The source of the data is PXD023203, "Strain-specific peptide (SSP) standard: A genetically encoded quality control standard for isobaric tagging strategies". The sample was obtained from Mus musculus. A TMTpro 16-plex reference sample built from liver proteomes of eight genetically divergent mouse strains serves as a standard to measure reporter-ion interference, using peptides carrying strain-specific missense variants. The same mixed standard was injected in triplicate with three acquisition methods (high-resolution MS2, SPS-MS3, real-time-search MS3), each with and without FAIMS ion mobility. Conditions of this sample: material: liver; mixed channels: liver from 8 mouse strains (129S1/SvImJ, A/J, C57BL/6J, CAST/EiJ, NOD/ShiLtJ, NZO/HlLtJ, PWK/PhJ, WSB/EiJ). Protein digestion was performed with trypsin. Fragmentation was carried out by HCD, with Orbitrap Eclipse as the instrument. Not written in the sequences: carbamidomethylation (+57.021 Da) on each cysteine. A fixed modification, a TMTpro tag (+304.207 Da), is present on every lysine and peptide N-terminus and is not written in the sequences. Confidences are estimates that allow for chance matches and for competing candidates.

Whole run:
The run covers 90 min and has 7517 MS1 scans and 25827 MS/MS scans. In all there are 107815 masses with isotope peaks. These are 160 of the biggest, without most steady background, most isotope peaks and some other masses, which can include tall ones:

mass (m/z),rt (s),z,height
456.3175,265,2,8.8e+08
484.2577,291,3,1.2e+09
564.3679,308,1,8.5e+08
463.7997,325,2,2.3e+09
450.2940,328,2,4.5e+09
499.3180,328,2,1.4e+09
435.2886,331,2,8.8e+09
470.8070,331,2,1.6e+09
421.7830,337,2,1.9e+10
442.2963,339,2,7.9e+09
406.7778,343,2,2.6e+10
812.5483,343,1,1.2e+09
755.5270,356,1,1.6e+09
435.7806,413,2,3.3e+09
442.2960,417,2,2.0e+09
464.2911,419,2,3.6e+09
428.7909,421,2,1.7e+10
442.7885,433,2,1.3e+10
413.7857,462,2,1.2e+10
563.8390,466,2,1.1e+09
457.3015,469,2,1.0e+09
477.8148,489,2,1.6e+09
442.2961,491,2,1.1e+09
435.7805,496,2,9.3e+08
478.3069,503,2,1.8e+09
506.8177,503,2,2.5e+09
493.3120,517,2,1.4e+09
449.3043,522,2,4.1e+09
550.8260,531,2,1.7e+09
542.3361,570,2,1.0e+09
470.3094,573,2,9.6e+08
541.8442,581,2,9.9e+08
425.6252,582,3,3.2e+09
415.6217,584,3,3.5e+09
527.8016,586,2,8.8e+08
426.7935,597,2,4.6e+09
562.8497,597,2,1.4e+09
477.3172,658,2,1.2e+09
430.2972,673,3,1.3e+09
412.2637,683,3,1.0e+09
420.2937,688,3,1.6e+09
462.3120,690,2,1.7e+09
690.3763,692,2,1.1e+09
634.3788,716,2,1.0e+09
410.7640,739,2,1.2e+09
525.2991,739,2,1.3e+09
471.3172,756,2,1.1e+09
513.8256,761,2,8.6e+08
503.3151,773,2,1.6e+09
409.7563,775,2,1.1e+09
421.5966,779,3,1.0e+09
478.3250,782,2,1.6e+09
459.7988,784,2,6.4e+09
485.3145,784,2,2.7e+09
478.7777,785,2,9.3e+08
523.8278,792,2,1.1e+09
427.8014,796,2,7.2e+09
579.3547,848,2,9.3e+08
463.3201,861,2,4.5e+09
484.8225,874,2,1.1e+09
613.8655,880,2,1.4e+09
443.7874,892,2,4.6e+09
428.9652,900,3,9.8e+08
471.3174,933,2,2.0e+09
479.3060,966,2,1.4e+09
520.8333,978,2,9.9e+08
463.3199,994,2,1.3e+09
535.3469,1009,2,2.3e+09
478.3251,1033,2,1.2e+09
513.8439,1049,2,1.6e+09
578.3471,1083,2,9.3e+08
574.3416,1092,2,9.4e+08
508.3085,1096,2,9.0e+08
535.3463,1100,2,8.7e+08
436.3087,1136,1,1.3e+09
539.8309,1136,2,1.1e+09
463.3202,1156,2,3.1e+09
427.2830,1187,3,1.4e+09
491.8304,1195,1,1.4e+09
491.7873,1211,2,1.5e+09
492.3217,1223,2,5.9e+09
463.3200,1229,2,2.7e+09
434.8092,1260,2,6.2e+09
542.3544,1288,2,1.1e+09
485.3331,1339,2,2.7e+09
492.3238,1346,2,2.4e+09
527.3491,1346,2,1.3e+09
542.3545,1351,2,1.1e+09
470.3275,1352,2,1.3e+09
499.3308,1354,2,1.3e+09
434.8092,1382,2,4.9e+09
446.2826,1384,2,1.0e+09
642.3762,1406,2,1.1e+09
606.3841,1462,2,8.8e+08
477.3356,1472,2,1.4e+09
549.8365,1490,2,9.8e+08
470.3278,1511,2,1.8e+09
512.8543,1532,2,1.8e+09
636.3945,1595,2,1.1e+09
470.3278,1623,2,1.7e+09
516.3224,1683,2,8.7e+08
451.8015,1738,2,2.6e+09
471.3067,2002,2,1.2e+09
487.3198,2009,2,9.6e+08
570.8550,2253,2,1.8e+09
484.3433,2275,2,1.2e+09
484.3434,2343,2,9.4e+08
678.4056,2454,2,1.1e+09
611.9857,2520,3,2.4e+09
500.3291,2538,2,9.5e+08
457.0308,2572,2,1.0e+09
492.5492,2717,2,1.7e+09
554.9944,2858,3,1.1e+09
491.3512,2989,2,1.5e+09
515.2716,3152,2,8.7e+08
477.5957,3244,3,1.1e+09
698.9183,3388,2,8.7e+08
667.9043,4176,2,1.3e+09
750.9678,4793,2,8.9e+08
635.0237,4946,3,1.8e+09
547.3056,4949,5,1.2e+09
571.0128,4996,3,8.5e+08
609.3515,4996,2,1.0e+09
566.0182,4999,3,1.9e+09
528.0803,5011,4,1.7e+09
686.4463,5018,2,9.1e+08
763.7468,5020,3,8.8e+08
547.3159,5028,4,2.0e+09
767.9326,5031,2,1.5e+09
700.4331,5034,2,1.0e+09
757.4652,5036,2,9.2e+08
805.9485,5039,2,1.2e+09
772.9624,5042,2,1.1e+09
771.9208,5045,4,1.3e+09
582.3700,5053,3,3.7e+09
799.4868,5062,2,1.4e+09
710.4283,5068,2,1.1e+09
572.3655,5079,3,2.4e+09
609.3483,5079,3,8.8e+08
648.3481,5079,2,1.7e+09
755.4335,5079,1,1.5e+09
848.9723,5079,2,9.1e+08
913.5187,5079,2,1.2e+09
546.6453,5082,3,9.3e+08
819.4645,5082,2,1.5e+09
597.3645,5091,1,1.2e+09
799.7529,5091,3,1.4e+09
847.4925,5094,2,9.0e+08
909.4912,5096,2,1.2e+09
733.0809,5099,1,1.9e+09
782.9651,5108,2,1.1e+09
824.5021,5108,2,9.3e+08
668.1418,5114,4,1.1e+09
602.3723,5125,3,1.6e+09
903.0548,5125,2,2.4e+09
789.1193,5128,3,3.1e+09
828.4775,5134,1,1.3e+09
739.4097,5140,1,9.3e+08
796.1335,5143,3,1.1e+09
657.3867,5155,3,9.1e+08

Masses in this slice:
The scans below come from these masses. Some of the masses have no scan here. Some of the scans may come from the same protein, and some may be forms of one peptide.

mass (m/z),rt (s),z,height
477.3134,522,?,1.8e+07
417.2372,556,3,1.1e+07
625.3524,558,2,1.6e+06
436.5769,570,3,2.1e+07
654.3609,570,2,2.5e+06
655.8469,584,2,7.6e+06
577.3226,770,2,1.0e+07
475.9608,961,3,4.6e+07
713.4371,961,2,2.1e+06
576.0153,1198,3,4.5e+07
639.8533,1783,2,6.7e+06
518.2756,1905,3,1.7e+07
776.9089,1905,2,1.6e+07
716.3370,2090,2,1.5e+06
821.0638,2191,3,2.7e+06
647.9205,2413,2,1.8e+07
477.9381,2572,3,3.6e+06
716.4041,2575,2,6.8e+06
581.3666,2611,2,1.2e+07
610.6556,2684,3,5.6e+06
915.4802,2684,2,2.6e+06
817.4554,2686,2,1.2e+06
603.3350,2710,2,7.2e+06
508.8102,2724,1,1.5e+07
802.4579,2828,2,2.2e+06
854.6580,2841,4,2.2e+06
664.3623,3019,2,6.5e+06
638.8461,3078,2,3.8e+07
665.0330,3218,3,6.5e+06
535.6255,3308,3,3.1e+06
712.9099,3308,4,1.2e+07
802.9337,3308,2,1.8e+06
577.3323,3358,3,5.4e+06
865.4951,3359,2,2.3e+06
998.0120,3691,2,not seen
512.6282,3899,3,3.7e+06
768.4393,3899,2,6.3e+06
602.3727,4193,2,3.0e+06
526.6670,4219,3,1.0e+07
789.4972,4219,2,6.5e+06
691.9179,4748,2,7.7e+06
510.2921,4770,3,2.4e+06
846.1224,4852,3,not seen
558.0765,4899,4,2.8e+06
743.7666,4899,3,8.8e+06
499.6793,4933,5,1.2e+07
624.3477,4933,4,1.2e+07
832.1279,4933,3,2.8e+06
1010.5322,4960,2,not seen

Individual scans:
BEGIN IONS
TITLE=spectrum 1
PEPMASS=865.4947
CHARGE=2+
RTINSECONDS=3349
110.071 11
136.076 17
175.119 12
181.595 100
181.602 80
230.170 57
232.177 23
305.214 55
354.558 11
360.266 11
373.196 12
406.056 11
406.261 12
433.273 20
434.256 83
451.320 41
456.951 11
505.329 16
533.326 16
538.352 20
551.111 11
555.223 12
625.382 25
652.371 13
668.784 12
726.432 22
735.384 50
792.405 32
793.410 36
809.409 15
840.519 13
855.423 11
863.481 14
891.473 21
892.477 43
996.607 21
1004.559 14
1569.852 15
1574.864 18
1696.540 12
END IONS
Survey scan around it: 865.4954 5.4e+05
ID: EVSDGVLTSSK 99%
From: Perilipin-2 (Plin2, P43883)
Interpreted peaks: y1 451.320, y2 538.352, y3 625.382, y4 726.432, b1 434.256, b2 533.326, b4 735.384, b5 792.405, b6 891.473, b7 1004.559, a1 406.261, a2 505.329, a6 863.481, tag ion 305.214

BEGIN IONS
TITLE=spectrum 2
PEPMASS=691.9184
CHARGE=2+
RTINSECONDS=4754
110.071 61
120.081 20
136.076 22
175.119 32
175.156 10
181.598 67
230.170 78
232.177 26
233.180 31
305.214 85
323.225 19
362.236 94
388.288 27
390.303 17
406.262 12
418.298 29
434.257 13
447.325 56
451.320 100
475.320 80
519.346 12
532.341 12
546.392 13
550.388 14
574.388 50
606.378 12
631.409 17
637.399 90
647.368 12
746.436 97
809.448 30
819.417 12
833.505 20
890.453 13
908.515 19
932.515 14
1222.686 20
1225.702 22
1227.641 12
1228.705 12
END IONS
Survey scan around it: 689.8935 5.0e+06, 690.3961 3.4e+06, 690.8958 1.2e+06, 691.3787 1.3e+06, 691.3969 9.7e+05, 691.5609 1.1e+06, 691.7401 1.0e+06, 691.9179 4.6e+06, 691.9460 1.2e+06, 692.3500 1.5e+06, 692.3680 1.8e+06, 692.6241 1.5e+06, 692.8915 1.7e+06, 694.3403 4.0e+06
ID: GIVGDWK 99%
From: Sulfotransferase (Sult3a2, G5E904)
Interpreted peaks: y1 451.320, y2 637.399, y4 809.448, y5 908.515, b1 362.236, b2 475.320, b3 574.388, b4 631.409, b5 746.436, b6 932.515, a2 447.325, a3 546.392, tag ion 305.214

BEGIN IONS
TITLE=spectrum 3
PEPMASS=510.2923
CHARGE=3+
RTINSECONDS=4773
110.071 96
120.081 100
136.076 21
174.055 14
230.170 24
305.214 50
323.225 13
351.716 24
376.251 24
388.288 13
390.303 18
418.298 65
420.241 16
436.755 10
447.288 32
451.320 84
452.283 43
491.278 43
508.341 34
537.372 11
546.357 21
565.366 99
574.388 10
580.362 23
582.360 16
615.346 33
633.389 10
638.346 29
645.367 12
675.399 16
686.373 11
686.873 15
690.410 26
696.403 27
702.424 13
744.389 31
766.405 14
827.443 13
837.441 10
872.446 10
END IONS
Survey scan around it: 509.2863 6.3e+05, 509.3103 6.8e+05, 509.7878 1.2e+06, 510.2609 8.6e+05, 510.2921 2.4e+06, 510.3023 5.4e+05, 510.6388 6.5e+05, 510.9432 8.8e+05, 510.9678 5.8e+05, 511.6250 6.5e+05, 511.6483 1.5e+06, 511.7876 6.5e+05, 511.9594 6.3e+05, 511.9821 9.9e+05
ID: IFHMNMK 99%
From: Sulfotransferase (Sult3a2, G5E904)
Interpreted peaks: y1 451.320, y2 582.360, y3 696.403, y4 827.443, b1 418.298, b2 565.366, b3 702.424, b3++ 351.716, a1 390.303, a2 537.372, H immonium 110.071, F immonium 120.081, tag ion 305.214

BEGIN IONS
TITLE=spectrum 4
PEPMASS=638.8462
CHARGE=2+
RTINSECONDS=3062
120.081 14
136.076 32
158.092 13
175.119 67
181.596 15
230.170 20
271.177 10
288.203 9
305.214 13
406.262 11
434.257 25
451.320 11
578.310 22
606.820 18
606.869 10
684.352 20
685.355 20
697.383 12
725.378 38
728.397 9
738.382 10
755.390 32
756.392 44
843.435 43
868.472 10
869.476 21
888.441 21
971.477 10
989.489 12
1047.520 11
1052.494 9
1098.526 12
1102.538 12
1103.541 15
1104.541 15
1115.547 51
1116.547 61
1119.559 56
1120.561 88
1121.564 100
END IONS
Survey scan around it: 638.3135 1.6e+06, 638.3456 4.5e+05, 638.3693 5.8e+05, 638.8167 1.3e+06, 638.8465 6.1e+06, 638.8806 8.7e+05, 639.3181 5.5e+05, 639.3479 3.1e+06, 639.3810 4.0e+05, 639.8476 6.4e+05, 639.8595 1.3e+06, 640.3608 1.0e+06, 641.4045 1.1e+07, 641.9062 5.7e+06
ID: EGSFYTLR 99%
From: UDP-glucuronosyltransferase 1A1 (Ugt1a1, Q63886)
Interpreted peaks: y1 175.119, y2 288.203, y7 843.435, b1 434.257, b3 578.310, b4 725.378, b5 888.441, b6 989.489, y1-NH3 158.092, y2-NH3 271.177, b6-H2O 971.477, a1 406.262, a4 697.383, F immonium 120.081, Y immonium 136.076, tag ion 305.214

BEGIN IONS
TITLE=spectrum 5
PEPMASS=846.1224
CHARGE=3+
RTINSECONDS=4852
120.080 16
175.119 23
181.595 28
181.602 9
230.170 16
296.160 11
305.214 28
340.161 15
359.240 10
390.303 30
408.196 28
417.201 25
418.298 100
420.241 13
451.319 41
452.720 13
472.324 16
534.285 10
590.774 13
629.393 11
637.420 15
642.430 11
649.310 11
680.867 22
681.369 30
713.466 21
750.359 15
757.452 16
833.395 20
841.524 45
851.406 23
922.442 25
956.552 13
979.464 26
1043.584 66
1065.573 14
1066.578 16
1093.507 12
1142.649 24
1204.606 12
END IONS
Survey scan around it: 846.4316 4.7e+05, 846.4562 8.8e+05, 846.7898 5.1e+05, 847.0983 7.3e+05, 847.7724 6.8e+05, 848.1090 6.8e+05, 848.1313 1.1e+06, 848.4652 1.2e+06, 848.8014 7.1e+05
ID: IPNQFQGSPPTPSDESVK 40%; or another sequence or form 60%
Interpreted peaks: y1 451.319, y3 637.420, y7 1065.573, y10++ 680.867, b1 418.298, b3 629.393, b4 757.452, a1 390.303, int. PPT 296.160, int. PNQ 340.161, F immonium 120.080, tag ion 305.214, y10++ 13C 681.369, y7 13C 1066.578

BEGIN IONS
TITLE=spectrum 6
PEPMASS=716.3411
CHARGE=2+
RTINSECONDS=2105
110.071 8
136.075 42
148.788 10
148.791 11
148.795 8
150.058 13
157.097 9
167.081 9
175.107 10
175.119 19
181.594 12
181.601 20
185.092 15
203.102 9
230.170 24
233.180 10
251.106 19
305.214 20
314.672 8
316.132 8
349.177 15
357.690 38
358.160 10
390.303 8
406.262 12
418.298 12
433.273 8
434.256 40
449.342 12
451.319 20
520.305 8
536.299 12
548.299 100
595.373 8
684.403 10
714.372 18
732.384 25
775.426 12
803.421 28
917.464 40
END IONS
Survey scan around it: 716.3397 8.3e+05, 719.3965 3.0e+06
ID: ENPSANYTTM 99%
From: Sulfotransferase 1 family member D1 (Sult1d1, Q3UZZ6)
Interpreted peaks: y1 150.058, y2 251.106, b1 434.256, b2 548.299, b4 732.384, b5 803.421, b6 917.464, b4-H2O 714.372, a1 406.262, a2 520.305, a5 775.426, int. PS-CO 157.097, int. PS-H2O 167.081, int. TT-CO 175.107, int. PS 185.092, int. TT 203.102, Y immonium 136.075, tag ion 305.214

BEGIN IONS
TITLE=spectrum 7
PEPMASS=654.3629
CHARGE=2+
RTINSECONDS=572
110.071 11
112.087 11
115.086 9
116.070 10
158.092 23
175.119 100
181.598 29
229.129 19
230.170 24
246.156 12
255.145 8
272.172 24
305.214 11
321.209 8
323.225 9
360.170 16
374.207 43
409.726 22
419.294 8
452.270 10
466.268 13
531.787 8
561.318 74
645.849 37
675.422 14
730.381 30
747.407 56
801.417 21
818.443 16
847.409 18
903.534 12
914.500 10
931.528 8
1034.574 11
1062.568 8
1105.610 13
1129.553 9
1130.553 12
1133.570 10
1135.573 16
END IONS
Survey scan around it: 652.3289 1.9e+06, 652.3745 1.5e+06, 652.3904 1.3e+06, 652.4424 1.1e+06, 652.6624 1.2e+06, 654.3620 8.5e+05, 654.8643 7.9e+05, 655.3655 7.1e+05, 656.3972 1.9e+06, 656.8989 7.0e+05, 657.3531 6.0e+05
ID: RGNDAIMAR 99%
From: Cytoplasmic aconitate hydratase (Aco1, P28271)
Interpreted peaks: y1 175.119, y2 246.156, y5 561.318, y8 847.409, b4 747.407, b4++ 374.207, b5 818.443, b5++ 409.726, b6 931.528, b6++ 466.268, b7 1062.568, b7++ 531.787, y1-NH3 158.092, y2-NH3 229.129, y3-NH3 360.170, b4-NH3 730.381, b5-NH3 801.417, b6-NH3 914.500, a6 903.534, a7 1034.574, parent-NH3++ 645.849, R-NH3 immonium 112.087, tag ion 305.214

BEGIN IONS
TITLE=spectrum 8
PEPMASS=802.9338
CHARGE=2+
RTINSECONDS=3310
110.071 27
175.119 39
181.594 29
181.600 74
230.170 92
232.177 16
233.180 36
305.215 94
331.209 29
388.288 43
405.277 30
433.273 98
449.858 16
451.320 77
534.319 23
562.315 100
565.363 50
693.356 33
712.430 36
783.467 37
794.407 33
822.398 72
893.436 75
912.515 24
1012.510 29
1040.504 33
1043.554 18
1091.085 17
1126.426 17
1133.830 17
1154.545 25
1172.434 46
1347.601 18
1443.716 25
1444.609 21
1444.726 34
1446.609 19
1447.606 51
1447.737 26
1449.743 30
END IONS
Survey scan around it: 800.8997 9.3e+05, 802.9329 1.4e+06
ID: QEMEAFNK 99%
From: Spectrin beta chain (Sptbn2, Q68FG2)
Interpreted peaks: y1 451.320, y2 565.363, y3 712.430, y4 783.467, y5 912.515, y6 1043.554, b1 433.273, b2 562.315, b3 693.356, b4 822.398, b5 893.436, b6 1040.504, b7 1154.545, a1 405.277, a2 534.319, a4 794.407, a6 1012.510, tag ion 305.215

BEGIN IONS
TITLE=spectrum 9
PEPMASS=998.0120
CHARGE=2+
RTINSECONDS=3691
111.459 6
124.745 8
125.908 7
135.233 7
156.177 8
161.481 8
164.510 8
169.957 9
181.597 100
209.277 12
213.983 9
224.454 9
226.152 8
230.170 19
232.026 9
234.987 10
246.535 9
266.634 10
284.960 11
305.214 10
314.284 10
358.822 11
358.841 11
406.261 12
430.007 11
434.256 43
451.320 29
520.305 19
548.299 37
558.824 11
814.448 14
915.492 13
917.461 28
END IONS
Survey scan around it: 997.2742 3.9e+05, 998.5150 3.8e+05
Against scan 6, the neutral mass is about 563.34 Da heavier. Recurring here: that scan's b1, b2 and b6. Shifted by that mass: that scan's y2 to 814.448 (y4 here).
ID: ENPSANYTTMMK 99%
From: Sulfotransferase 1 family member D1 (Sult1d1, Q3UZZ6)
Interpreted peaks: y1 451.320, y4 814.448, y5 915.492, b1 434.256, b2 548.299, b6 917.461, a1 406.261, a2 520.305, tag ion 305.214

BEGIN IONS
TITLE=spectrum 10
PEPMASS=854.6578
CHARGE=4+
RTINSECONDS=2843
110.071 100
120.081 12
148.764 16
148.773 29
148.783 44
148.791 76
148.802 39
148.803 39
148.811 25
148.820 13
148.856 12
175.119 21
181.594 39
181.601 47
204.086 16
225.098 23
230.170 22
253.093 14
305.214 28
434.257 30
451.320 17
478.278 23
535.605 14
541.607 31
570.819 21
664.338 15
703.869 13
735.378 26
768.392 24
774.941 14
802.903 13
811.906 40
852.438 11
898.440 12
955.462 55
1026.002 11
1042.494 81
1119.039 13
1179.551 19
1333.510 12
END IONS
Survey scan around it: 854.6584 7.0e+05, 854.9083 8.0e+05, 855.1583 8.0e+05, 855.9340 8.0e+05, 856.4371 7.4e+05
ID: EPERPVQHEESIEGEADHSGYAGEVGFR 99%
From: Ubiquitin recognition factor in ER-associated degradation protein 1 (Ufd1, P70362)
Interpreted peaks: y1 175.119, y4 478.278, y6 664.338, y7 735.378, y8 898.440, y9 955.462, y10 1042.494, y11 1179.551, b1 434.257, b7++ 570.819, b9++ 703.869, b10++ 768.392, b11++ 811.906, b11+++ 541.607, b15++ 1026.002, b17++ 1119.039, y3-NH3++ 181.594, b11-H2O++ 802.903, int. HS 225.098, int. DH 253.093, H immonium 110.071, F immonium 120.081, tag ion 305.214

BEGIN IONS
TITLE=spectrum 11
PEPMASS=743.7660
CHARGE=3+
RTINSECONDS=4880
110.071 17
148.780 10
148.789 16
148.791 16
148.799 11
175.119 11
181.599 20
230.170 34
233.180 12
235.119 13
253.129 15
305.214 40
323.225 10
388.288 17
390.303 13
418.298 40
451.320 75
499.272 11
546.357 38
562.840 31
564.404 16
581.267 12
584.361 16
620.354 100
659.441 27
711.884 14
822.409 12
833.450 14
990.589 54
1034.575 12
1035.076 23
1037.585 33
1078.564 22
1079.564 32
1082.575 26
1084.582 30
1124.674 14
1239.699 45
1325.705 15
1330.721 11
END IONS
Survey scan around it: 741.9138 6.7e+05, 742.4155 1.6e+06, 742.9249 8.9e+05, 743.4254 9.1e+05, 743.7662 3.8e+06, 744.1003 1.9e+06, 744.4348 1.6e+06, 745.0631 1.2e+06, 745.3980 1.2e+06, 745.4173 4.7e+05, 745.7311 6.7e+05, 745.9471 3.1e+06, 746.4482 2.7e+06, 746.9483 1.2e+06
ID: IQIPRPDDPSNQIK 99%
From: Vigilin (Hdlbp, Q8VDJ3)
Interpreted peaks: y1 451.320, y2 564.404, y6 990.589, b1 418.298, b2 546.357, b3 659.441, b7 1124.674, b7++ 562.840, b8 1239.699, b8++ 620.354, b12++ 833.450, a1 390.303, int. PRPDD 581.267, tag ion 305.214

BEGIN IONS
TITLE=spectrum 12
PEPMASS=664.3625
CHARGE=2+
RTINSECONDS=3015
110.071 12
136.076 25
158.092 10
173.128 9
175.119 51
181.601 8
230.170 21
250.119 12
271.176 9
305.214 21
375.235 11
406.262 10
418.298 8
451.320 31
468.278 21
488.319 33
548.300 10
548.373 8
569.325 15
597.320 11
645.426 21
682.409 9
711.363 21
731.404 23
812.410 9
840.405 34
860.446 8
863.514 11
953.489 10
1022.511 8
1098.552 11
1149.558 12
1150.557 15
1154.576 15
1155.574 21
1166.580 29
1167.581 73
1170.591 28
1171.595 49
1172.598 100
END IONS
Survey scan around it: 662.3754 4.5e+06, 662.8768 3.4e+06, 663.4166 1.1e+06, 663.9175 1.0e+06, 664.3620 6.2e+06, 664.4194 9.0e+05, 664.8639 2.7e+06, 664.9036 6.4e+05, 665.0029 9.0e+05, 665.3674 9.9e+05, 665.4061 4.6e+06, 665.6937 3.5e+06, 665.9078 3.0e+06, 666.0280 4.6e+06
ID: YENELSLR 99%
From: Xanthine dehydrogenase/oxidase (Xdh, Q00519)
Interpreted peaks: y1 175.119, y3 375.235, y4 488.319, y6 731.404, y7 860.446, b1 468.278, b2 597.320, b3 711.363, b4 840.405, b5 953.489, y1-NH3 158.092, y2-NH3 271.176, b6-H2O 1022.511, a2 569.325, a4 812.410, Y immonium 136.076, tag ion 305.214

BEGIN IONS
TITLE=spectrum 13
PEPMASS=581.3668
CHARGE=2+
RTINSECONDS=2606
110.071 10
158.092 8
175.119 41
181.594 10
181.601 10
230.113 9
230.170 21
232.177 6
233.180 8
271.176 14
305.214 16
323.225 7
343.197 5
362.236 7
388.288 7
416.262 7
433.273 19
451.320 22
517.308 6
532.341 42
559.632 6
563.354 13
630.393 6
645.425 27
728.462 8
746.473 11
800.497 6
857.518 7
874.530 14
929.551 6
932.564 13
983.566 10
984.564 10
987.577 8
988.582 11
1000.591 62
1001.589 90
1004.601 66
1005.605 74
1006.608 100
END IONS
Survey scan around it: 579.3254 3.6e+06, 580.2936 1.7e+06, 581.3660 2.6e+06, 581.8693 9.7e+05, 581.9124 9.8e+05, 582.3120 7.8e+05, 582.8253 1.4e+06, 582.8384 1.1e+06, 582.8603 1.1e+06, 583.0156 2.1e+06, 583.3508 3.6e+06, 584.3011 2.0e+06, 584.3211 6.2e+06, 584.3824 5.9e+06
ID: GAVITQIR 99%
From: Vigilin (Hdlbp, Q8VDJ3)
Interpreted peaks: y1 175.119, y3 416.262, y4 517.308, y5 630.393, y7 800.497, b1 362.236, b2 433.273, b3 532.341, b4 645.425, b5 746.473, b6 874.530, y1-NH3 158.092, y2-NH3 271.176, b5-H2O 728.462, int. ITQ 343.197, tag ion 305.214

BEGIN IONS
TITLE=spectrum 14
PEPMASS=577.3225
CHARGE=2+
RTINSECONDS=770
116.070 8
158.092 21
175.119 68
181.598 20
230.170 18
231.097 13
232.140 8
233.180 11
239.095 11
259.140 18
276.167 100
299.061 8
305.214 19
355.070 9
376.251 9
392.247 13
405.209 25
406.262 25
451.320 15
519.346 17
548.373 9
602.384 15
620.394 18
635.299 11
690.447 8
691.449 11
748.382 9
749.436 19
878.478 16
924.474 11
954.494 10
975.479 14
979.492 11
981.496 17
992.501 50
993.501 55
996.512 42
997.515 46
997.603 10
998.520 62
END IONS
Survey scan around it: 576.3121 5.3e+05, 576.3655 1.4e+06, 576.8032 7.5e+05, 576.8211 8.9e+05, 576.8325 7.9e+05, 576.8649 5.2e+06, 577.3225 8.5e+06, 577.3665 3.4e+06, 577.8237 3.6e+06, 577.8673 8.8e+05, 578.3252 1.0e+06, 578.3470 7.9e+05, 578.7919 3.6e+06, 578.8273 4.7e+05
ID: TLTEETR 99%
From: ATPase family AAA domain-containing protein 3A (Atad3a, Q925I1)
Interpreted peaks: y1 175.119, y2 276.167, y3 405.209, y5 635.299, y6 748.382, b1 406.262, b2 519.346, b3 620.394, b4 749.436, b5 878.478, y1-NH3 158.092, y2-NH3 259.140, b3-H2O 602.384, int. TE 231.097, tag ion 305.214

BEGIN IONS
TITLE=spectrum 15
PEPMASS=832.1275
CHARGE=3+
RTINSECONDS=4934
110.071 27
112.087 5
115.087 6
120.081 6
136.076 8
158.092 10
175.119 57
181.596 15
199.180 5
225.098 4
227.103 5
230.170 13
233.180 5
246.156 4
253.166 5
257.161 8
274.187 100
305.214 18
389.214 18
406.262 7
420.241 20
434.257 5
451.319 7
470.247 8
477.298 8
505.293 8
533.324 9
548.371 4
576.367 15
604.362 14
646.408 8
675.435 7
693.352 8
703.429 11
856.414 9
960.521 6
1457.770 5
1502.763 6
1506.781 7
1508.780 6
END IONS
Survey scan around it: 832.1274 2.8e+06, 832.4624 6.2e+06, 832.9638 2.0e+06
ID: DILLRPELEELRNEHSAR 90%
From: NADH-cytochrome b5 reductase 3 (Cyb5r3, Q9DCN2)
Interpreted peaks: y1 175.119, y2 246.156, y4 470.247, b1 420.241, b2 533.324, b3 646.408, y1-NH3 158.092, H immonium 110.071, R-NH3 immonium 112.087, tag ion 305.214

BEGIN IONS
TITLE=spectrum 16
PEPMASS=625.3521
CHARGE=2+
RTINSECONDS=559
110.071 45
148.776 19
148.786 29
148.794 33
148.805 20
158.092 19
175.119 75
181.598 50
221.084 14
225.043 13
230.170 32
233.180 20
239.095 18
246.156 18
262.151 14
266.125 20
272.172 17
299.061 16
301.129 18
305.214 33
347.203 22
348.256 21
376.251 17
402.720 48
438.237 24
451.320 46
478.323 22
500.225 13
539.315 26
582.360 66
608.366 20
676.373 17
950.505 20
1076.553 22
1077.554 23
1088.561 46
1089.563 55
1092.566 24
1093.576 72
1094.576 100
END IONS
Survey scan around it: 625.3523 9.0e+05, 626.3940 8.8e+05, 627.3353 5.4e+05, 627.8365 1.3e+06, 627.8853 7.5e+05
ID: AYHQALSR 99%
From: Perilipin-2 (Plin2, P43883)
Interpreted peaks: y1 175.119, y2 262.151, b1 376.251, b2 539.315, b3 676.373, b4++ 402.720, b5++ 438.237, y1-NH3 158.092, a1 348.256, int. YHQA 500.225, H immonium 110.071, tag ion 305.214

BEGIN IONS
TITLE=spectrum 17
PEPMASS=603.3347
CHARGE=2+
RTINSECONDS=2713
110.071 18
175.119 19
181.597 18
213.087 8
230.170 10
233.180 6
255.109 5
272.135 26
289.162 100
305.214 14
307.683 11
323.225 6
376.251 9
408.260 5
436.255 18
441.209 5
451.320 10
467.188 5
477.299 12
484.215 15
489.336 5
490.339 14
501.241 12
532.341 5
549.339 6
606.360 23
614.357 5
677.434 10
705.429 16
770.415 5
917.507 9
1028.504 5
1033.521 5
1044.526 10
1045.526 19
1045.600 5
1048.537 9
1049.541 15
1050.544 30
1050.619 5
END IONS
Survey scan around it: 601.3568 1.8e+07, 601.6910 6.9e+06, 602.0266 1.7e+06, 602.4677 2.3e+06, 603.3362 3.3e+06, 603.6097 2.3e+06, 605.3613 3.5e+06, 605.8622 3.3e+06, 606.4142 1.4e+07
ID: MLGVPDNR 99%
From: Xanthine dehydrogenase/oxidase (Xdh, Q00519)
Interpreted peaks: y1 175.119, y2 289.162, y4 501.241, y7 770.415, b1 436.255, b2 549.339, b3 606.360, b4 705.429, b6 917.507, y2-NH3 272.135, y4-NH3 484.215, a1 408.260, a4 677.434, int. PD 213.087, tag ion 305.214

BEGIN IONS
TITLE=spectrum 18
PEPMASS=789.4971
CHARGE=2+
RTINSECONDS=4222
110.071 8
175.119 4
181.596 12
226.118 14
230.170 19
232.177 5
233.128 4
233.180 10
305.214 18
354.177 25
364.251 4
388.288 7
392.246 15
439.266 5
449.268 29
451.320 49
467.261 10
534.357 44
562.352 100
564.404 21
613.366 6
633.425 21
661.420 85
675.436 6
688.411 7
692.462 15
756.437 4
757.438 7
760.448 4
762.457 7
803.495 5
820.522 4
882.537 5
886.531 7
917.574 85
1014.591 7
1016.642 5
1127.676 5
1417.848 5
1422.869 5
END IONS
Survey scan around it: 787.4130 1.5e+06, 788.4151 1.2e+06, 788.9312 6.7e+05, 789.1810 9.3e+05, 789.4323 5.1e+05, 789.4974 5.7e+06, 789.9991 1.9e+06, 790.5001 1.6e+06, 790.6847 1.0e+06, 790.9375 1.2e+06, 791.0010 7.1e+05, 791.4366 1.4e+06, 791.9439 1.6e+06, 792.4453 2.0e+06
ID: SGLVPQQIK 99%
From: Vigilin (Hdlbp, Q8VDJ3)
Interpreted peaks: y1 451.320, y2 564.404, y3 692.462, y4 820.522, y5 917.574, y6 1016.642, b1 392.246, b2 449.268, b3 562.352, b4 661.420, b6 886.531, b7 1014.591, b8 1127.676, y3-NH3 675.436, y4-NH3 803.495, a1 364.251, a3 534.357, a4 633.425, int. PQ 226.118, int. PQQ 354.177, int. PQQI 467.261, tag ion 305.214

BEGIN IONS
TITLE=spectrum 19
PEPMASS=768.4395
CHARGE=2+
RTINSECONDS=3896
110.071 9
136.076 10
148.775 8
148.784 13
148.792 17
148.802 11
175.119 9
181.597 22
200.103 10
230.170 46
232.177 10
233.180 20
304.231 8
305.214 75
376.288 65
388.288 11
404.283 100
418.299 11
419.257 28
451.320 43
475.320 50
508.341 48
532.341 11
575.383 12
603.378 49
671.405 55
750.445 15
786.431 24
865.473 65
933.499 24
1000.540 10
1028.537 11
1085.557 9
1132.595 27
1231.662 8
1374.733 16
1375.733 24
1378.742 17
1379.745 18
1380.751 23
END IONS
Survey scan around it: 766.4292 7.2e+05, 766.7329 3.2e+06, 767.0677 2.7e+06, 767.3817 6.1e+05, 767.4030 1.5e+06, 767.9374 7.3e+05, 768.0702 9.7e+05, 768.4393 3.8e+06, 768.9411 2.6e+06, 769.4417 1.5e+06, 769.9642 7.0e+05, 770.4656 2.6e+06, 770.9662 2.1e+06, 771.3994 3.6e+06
ID: VAQFDYGK 99%
From: ATPase family AAA domain-containing protein 3A (Atad3a, Q925I1)
Interpreted peaks: y1 451.320, y2 508.341, y3 671.405, y4 786.431, y5 933.499, y7 1132.595, b1 404.283, b2 475.320, b3 603.378, b4 750.445, b5 865.473, b6 1028.537, b7 1085.557, a1 376.288, a3 575.383, a6 1000.540, int. AQ 200.103, Y immonium 136.076, tag ion 305.214

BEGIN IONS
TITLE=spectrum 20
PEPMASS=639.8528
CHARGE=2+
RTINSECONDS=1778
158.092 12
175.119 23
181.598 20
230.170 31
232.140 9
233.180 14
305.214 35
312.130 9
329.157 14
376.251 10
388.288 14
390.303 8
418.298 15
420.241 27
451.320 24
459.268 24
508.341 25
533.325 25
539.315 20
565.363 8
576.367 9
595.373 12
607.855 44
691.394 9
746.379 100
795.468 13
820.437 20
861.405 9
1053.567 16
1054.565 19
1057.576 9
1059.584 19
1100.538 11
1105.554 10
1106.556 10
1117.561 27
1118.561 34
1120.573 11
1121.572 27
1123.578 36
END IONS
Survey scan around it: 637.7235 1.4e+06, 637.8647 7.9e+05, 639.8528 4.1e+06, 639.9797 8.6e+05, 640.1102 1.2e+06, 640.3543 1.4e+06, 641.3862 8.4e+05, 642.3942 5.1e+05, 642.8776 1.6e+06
ID: LDGTEINGR 99%
From: Serine/arginine-rich splicing factor 6 (Srsf6, Q3TWW8)
Interpreted peaks: y1 175.119, y2 232.140, y4 459.268, y7 746.379, y8 861.405, b1 418.298, b2 533.325, b4 691.394, b5 820.437, y1-NH3 158.092, y3-NH3 329.157, a1 390.303, tag ion 305.214

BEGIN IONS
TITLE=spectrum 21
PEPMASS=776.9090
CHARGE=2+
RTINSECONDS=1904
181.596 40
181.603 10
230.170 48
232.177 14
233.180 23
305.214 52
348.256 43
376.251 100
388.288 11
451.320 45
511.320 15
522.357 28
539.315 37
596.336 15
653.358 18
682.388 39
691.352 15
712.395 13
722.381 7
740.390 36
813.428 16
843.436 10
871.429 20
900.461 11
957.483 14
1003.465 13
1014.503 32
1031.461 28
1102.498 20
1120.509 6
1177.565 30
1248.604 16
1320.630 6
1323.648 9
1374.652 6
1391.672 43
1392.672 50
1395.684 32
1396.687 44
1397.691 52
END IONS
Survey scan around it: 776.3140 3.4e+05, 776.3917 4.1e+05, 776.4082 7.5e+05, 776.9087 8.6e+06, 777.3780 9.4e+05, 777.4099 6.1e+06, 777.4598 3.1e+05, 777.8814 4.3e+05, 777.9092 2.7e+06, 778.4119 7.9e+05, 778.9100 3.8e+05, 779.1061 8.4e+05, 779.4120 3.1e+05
ID: AYGGSMCAK 99%
From: Large ribosomal subunit protein eL34 (Rpl34, Q9D1R9)
Interpreted peaks: y1 451.320, y2 522.357, y3 682.388, y4 813.428, y5 900.461, y6 957.483, y7 1014.503, y8 1177.565, b1 376.251, b2 539.315, b3 596.336, b4 653.358, b5 740.390, b6 871.429, b7 1031.461, b8 1102.498, b5-H2O 722.381, a1 348.256, a2 511.320, a5 712.395, a6 843.436, a7 1003.465, tag ion 305.214

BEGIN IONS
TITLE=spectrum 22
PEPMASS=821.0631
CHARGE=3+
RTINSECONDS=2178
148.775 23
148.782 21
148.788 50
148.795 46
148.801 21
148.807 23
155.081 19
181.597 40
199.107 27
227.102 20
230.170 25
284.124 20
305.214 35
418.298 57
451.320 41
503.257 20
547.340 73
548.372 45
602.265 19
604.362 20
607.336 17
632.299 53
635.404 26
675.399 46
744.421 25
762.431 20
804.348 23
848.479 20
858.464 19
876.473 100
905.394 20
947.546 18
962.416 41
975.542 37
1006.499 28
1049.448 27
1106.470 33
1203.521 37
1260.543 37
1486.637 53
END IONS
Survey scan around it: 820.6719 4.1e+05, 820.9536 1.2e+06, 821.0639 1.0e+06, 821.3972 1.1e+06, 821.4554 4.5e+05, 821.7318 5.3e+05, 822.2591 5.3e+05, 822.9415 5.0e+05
ID: LEQSNVPEGPGSGTGDESSGPR 99%
From: Spectrin beta chain (Sptbn2, Q68FG2)
Interpreted peaks: y5 503.257, y6 632.299, y8 804.348, y9 905.394, y10 962.416, y11 1049.448, y12 1106.470, y13 1203.521, y13++ 602.265, y14 1260.543, y16 1486.637, b1 418.298, b2 547.340, b3 675.399, b4 762.431, b5 876.473, b6 975.542, b4-H2O 744.421, b5-H2O 858.464, a5 848.479, a6 947.546, int. GP 155.081, int. PE-CO 199.107, int. PE 227.102, int. PEG 284.124, tag ion 305.214

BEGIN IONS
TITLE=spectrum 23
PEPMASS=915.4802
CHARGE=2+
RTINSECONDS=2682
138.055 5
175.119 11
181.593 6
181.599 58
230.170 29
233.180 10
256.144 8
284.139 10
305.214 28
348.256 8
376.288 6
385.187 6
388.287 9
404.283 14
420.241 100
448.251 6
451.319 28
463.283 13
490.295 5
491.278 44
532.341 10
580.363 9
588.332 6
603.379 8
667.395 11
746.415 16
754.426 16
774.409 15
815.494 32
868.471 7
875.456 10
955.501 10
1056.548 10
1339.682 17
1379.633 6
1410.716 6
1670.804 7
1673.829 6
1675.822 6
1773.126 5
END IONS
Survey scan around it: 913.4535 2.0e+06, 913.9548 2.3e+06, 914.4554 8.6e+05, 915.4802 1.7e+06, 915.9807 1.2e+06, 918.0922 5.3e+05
ID: DAPWTSNSSEK 99%
From: Vigilin (Hdlbp, Q8VDJ3)
Interpreted peaks: y1 451.319, y2 580.363, y3 667.395, y4 754.426, y5 868.471, y6 955.501, y7 1056.548, y9 1339.682, y10 1410.716, b1 420.241, b2 491.278, b3 588.332, b4 774.409, b5 875.456, b10 1379.633, a2 463.283, a4 746.415, int. PW-CO 256.144, int. PW 284.139, int. PWT 385.187, tag ion 305.214

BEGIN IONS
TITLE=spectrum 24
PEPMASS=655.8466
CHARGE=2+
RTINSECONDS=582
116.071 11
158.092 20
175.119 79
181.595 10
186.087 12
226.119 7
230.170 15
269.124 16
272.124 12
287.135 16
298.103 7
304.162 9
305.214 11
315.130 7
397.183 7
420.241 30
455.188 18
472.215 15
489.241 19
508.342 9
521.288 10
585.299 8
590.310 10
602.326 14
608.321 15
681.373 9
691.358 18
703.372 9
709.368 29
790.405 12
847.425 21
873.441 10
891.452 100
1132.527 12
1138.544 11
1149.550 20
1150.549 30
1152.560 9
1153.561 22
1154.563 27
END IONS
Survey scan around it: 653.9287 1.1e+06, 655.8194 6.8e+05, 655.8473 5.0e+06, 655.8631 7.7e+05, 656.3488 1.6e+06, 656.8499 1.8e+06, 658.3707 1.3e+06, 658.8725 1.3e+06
ID: DTSTIGQER 99%
From: Spectrin beta chain (Sptbn2, Q68FG2)
Interpreted peaks: y1 175.119, y2 304.162, y4 489.241, y5 602.326, y6 703.372, y7 790.405, y8 891.452, b1 420.241, b2 521.288, b3 608.321, b4 709.368, y1-NH3 158.092, y2-NH3 287.135, y4-NH3 472.215, y5-NH3 585.299, y8-H2O 873.441, b3-H2O 590.310, b4-H2O 691.358, a4 681.373, int. GQ 186.087, int. GQE 315.130, tag ion 305.214

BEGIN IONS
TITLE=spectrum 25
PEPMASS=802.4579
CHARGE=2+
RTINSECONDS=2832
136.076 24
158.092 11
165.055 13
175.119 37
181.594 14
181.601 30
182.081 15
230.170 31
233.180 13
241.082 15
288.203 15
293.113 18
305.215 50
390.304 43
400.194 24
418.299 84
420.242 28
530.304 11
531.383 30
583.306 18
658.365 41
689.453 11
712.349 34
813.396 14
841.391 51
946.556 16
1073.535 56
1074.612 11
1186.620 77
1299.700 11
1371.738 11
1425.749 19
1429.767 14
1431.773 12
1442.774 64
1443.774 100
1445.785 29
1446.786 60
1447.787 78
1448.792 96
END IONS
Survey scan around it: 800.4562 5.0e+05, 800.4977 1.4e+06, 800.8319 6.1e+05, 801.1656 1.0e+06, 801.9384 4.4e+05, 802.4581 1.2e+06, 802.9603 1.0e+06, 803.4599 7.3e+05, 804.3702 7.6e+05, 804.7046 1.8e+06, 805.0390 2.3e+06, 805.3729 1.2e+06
ID: IIGTQEQLNQR 99%
From: Spectrin beta chain (Sptbn2, Q68FG2)
Interpreted peaks: y1 175.119, y4 530.304, y5 658.365, y9 1073.535, y10 1186.620, b1 418.299, b2 531.383, b4 689.453, b6 946.556, b7 1074.612, y1-NH3 158.092, y3-NH3 400.194, a1 390.304, tag ion 305.215

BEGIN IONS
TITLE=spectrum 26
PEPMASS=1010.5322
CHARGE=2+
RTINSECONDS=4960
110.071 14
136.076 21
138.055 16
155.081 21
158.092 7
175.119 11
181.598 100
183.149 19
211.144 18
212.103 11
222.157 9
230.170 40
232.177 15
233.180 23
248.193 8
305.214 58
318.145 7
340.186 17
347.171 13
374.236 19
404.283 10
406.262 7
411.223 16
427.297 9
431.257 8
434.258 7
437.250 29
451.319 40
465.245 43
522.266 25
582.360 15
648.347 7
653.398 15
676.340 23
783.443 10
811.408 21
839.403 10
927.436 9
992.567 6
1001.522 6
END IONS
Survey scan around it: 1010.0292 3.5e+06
ID: CGPGYSTPLEAMK selected as M+1 99%
From: Methanethiol oxidase (Selenbp1, P17563)
Interpreted peaks: y1 451.319, y2 582.360, y3 653.398, y6 992.567, b1 465.245, b2 522.266, b4 676.340, b5 839.403, a1 437.250, a4 648.347, a5 811.408, parent-NH3++ 1001.522, int. GPG 212.103, int. PGY 318.145, int. PLE 340.186, int. PLEA 411.223, Y immonium 136.076, tag ion 305.214

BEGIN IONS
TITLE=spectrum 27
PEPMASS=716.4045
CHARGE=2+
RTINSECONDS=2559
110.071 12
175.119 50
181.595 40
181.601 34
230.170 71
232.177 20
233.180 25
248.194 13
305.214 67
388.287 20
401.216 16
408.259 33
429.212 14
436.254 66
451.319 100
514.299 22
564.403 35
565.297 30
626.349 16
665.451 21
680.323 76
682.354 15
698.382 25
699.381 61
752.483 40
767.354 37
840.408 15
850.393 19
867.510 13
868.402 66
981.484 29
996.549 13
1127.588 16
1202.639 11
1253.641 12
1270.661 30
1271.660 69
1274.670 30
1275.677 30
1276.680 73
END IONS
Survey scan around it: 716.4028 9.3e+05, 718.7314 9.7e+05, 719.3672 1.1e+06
ID: MEDSTLK 99%
From: Sulfotransferase 1 family member D1 (Sult1d1, Q3UZZ6)
Interpreted peaks: y1 451.319, y2 564.403, y3 665.451, y4 752.483, y5 867.510, y6 996.549, b1 436.254, b2 565.297, b3 680.323, b4 767.354, b5 868.402, b6 981.484, b5-H2O 850.393, a1 408.259, a5 840.408, tag ion 305.214

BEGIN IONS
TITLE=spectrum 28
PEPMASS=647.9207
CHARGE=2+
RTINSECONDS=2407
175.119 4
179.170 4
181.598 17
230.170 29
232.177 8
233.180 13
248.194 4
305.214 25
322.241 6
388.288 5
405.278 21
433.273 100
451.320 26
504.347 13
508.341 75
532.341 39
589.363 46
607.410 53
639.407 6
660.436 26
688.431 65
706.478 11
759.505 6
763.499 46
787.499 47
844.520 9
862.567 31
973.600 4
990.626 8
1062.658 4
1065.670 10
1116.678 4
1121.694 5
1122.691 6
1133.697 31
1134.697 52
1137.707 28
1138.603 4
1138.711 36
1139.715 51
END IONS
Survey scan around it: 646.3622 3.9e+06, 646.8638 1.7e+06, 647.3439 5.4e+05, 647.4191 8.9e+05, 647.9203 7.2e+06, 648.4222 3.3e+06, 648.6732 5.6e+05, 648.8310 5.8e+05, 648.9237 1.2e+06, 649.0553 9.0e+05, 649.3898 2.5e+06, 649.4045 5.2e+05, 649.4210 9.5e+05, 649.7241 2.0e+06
ID: QVGVVGK 99%
From: Cytoplasmic aconitate hydratase (Aco1, P28271)
Interpreted peaks: y1 451.320, y2 508.341, y3 607.410, y4 706.478, y5 763.499, y6 862.567, b1 433.273, b2 532.341, b3 589.363, b4 688.431, b5 787.499, b6 844.520, a1 405.278, a2 504.347, a4 660.436, a5 759.505, parent-NH3++ 639.407, tag ion 305.214

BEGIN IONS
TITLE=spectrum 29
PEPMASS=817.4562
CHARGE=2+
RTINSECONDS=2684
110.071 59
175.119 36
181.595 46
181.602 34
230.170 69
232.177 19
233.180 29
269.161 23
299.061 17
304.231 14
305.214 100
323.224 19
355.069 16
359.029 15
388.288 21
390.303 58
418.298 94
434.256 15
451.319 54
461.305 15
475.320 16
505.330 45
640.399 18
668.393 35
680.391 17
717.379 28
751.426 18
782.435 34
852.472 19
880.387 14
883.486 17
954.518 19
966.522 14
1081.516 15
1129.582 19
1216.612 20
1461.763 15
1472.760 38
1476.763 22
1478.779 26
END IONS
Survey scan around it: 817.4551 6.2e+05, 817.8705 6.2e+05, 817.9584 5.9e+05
ID: LSYNTAS(fo)NK 90%
From: Large ribosomal subunit protein eL34 (Rpl34, Q9D1R9)
Interpreted peaks: y1 451.319, y3 680.391, y4 751.426, y5 852.472, y6 966.522, y7 1129.582, y8 1216.612, b1 418.298, b2 505.330, b3 668.393, b4 782.435, b5 883.486, b6 954.518, a1 390.303, a3 640.399, tag ion 305.214

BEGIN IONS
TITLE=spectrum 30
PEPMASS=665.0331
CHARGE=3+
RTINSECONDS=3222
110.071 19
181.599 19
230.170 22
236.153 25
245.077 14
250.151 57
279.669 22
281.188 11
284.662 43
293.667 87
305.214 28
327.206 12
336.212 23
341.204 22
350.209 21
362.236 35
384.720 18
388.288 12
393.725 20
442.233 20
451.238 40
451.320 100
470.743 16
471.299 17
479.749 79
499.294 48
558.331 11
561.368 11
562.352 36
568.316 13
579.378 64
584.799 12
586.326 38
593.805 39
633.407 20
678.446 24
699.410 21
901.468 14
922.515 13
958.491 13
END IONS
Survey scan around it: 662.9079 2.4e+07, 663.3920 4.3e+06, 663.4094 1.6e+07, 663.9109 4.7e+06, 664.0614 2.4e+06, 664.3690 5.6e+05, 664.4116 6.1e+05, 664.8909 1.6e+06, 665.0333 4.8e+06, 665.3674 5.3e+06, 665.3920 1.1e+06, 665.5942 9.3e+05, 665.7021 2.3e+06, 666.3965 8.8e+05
ID: GHSLSDGLDEVQK 99%
From: Metaxin-2 (Mtx2, O88441)
Interpreted peaks: y1 451.320, y2 579.378, y3 678.446, y5 922.515, b1 362.236, b2 499.294, b2++ 250.151, b3 586.326, b3++ 293.667, b4 699.410, b4++ 350.209, b5++ 393.725, b6 901.468, b6++ 451.238, b7 958.491, b7++ 479.749, b9++ 593.805, y2-H2O 561.368, y2-NH3 562.352, b3-H2O 568.316, b3-H2O++ 284.662, b4-H2O++ 341.204, b5-H2O++ 384.720, b6-H2O++ 442.233, b7-H2O++ 470.743, b9-H2O++ 584.799, a2 471.299, a3 558.331, int. DE 245.077, H immonium 110.071, tag ion 305.214

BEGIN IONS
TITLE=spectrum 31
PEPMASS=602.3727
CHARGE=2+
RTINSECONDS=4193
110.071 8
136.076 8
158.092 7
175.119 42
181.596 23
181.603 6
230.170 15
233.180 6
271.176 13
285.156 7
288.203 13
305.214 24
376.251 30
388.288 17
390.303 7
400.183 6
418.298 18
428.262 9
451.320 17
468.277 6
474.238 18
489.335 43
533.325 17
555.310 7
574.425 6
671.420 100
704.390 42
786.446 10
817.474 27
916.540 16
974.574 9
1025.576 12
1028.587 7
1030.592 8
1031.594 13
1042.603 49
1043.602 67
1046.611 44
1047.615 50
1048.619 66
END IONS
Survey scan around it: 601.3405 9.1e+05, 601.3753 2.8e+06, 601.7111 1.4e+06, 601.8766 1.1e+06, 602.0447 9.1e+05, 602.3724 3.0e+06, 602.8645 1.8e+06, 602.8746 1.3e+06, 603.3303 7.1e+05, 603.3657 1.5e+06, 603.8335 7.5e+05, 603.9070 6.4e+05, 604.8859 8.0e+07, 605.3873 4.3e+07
ID: IDGNLVIR 99%
From: NADH-cytochrome b5 reductase 3 (Cyb5r3, Q9DCN2)
Interpreted peaks: y1 175.119, y2 288.203, y6 671.420, y7 786.446, b1 418.298, b2 533.325, b4 704.390, b5 817.474, b6 916.540, y1-NH3 158.092, y2-NH3 271.176, a1 390.303, int. GNL 285.156, int. DGNL 400.183, tag ion 305.214

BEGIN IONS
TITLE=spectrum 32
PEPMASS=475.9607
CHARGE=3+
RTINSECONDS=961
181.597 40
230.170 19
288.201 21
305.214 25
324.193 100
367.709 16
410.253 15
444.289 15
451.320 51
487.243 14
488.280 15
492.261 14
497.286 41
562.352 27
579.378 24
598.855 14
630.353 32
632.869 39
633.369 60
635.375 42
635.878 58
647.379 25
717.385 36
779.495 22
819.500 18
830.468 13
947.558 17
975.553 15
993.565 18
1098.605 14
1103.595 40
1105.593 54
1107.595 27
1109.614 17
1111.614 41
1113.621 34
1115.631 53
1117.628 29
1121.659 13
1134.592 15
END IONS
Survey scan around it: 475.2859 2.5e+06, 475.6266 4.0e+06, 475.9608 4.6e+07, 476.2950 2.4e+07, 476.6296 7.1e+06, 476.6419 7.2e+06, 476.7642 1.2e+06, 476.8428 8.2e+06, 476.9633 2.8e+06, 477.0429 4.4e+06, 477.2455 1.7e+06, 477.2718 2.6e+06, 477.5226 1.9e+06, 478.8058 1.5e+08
ID: RADSLQK 98%
From: Cytoplasmic aconitate hydratase (Aco1, P28271)
Interpreted peaks: y1 451.320, y2 579.378, y4 779.495, b3 647.379, b3++ 324.193, b4++ 367.709, b6 975.553, b6++ 488.280, y2-NH3 562.352, b3-NH3 630.353, b4-NH3 717.385, b5-NH3 830.468, a6 947.558, tag ion 305.214

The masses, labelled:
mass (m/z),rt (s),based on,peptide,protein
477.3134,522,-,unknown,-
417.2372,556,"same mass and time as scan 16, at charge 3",AYHQALSR,Plin2
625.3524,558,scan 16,AYHQALSR,Plin2
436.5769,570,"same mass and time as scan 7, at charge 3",RGNDAIMAR,Aco1
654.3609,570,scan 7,RGNDAIMAR,Aco1
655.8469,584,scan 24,DTSTIGQER,Sptbn2
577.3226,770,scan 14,TLTEETR,Atad3a
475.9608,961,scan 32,RADSLQK,Aco1
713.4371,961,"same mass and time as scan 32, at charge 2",RADSLQK,Aco1
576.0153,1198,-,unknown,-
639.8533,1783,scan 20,LDGTEINGR,Srsf6
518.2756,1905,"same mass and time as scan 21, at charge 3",AYGGSMCAK,Rpl34
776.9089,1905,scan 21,AYGGSMCAK,Rpl34
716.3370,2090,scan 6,ENPSANYTTM,Sult1d1
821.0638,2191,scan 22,LEQSNVPEGPGSGTGDESSGPR,Sptbn2
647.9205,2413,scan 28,QVGVVGK,Aco1
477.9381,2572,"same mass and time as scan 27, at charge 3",MEDSTLK,Sult1d1
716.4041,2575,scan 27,MEDSTLK,Sult1d1
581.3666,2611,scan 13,GAVITQIR,Hdlbp
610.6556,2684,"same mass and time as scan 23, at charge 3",DAPWTSNSSEK,Hdlbp
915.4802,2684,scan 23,DAPWTSNSSEK,Hdlbp
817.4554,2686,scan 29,LSYNTAS(fo)NK,Rpl34
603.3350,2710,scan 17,MLGVPDNR,Xdh
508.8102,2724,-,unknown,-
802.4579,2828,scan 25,IIGTQEQLNQR,Sptbn2
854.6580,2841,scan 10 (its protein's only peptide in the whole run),EPERPVQHEESIEGEADHSGYAGEVGFR,Ufd1 (rests on one peptide)
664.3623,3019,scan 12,YENELSLR,Xdh
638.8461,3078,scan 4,EGSFYTLR,Ugt1a1
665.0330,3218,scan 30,GHSLSDGLDEVQK,Mtx2
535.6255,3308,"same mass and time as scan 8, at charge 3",QEMEAFNK,Sptbn2
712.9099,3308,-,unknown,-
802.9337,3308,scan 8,QEMEAFNK,Sptbn2
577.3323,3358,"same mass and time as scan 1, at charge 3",EVSDGVLTSSK,Plin2
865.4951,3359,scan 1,EVSDGVLTSSK,Plin2
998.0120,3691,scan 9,ENPSANYTTMMK,Sult1d1
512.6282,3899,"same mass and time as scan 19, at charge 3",VAQFDYGK,Atad3a
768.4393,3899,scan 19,VAQFDYGK,Atad3a
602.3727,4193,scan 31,IDGNLVIR,Cyb5r3
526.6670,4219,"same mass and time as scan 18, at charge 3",SGLVPQQIK,Hdlbp
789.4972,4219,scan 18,SGLVPQQIK,Hdlbp
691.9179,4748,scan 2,GIVGDWK,Sult3a2
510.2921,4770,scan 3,IFHMNMK,Sult3a2
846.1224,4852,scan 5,IPNQFQGSPPTPSDESVK (only a guess),-
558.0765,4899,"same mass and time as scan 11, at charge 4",IQIPRPDDPSNQIK,Hdlbp
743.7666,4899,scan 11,IQIPRPDDPSNQIK,Hdlbp
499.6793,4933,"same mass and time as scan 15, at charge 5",DILLRPELEELRNEHSAR,Cyb5r3
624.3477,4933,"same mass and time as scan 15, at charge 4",DILLRPELEELRNEHSAR,Cyb5r3
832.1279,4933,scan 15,DILLRPELEELRNEHSAR,Cyb5r3
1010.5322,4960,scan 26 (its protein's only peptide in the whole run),CGPGYSTPLEAMK selected as M+1,Selenbp1 (rests on one peptide)

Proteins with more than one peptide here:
- Scans 1 and 16: 2 peptides of Perilipin-2 (Plin2, P43883). These scans cover residues 229-236 and 363-373 of its 425 residues.
- Scans 2 and 3: 2 peptides of Sulfotransferase (Sult3a2, G5E904). These scans cover residues 254-260 and 274-280 of its 293 residues.
- Scans 6, 9 and 27: 3 peptides of Sulfotransferase 1 family member D1 (Sult1d1, Q3UZZ6). These scans cover residues 234-245 and 284-290 of its 295 residues.
- Scans 7, 28 and 32: 3 peptides of Cytoplasmic aconitate hydratase (Aco1, P28271). These scans cover residues 135-141, 270-276 and 713-721 of its 889 residues.
- Scans 8, 22, 24 and 25: 4 peptides of Spectrin beta chain (Sptbn2, Q68FG2). These scans cover residues 929-939, 1742-1750, 2158-2179 and 2229-2236 of its 2388 residues.
- Scans 11, 13, 18 and 23: 4 peptides of Vigilin (Hdlbp, Q8VDJ3). These scans cover residues 17-25, 184-197, 1072-1079 and 1230-1240 of its 1268 residues.
- Scans 12 and 17: 2 peptides of Xanthine dehydrogenase/oxidase (Xdh, Q00519). These scans cover residues 602-609 and 782-789 of its 1335 residues.
- Scans 14 and 19: 2 peptides of ATPase family AAA domain-containing protein 3A (Atad3a, Q925I1). These scans cover residues 117-123 and 505-512 of its 591 residues.
- Scans 15 and 31: 2 peptides of NADH-cytochrome b5 reductase 3 (Cyb5r3, Q9DCN2). These scans cover residues 85-92 and 215-232 of its 301 residues.
- Scans 21 and 29: 2 peptides of Large ribosomal subunit protein eL34 (Rpl34, Q9D1R9). These scans cover residues 11-19 and 77-85 of its 117 residues.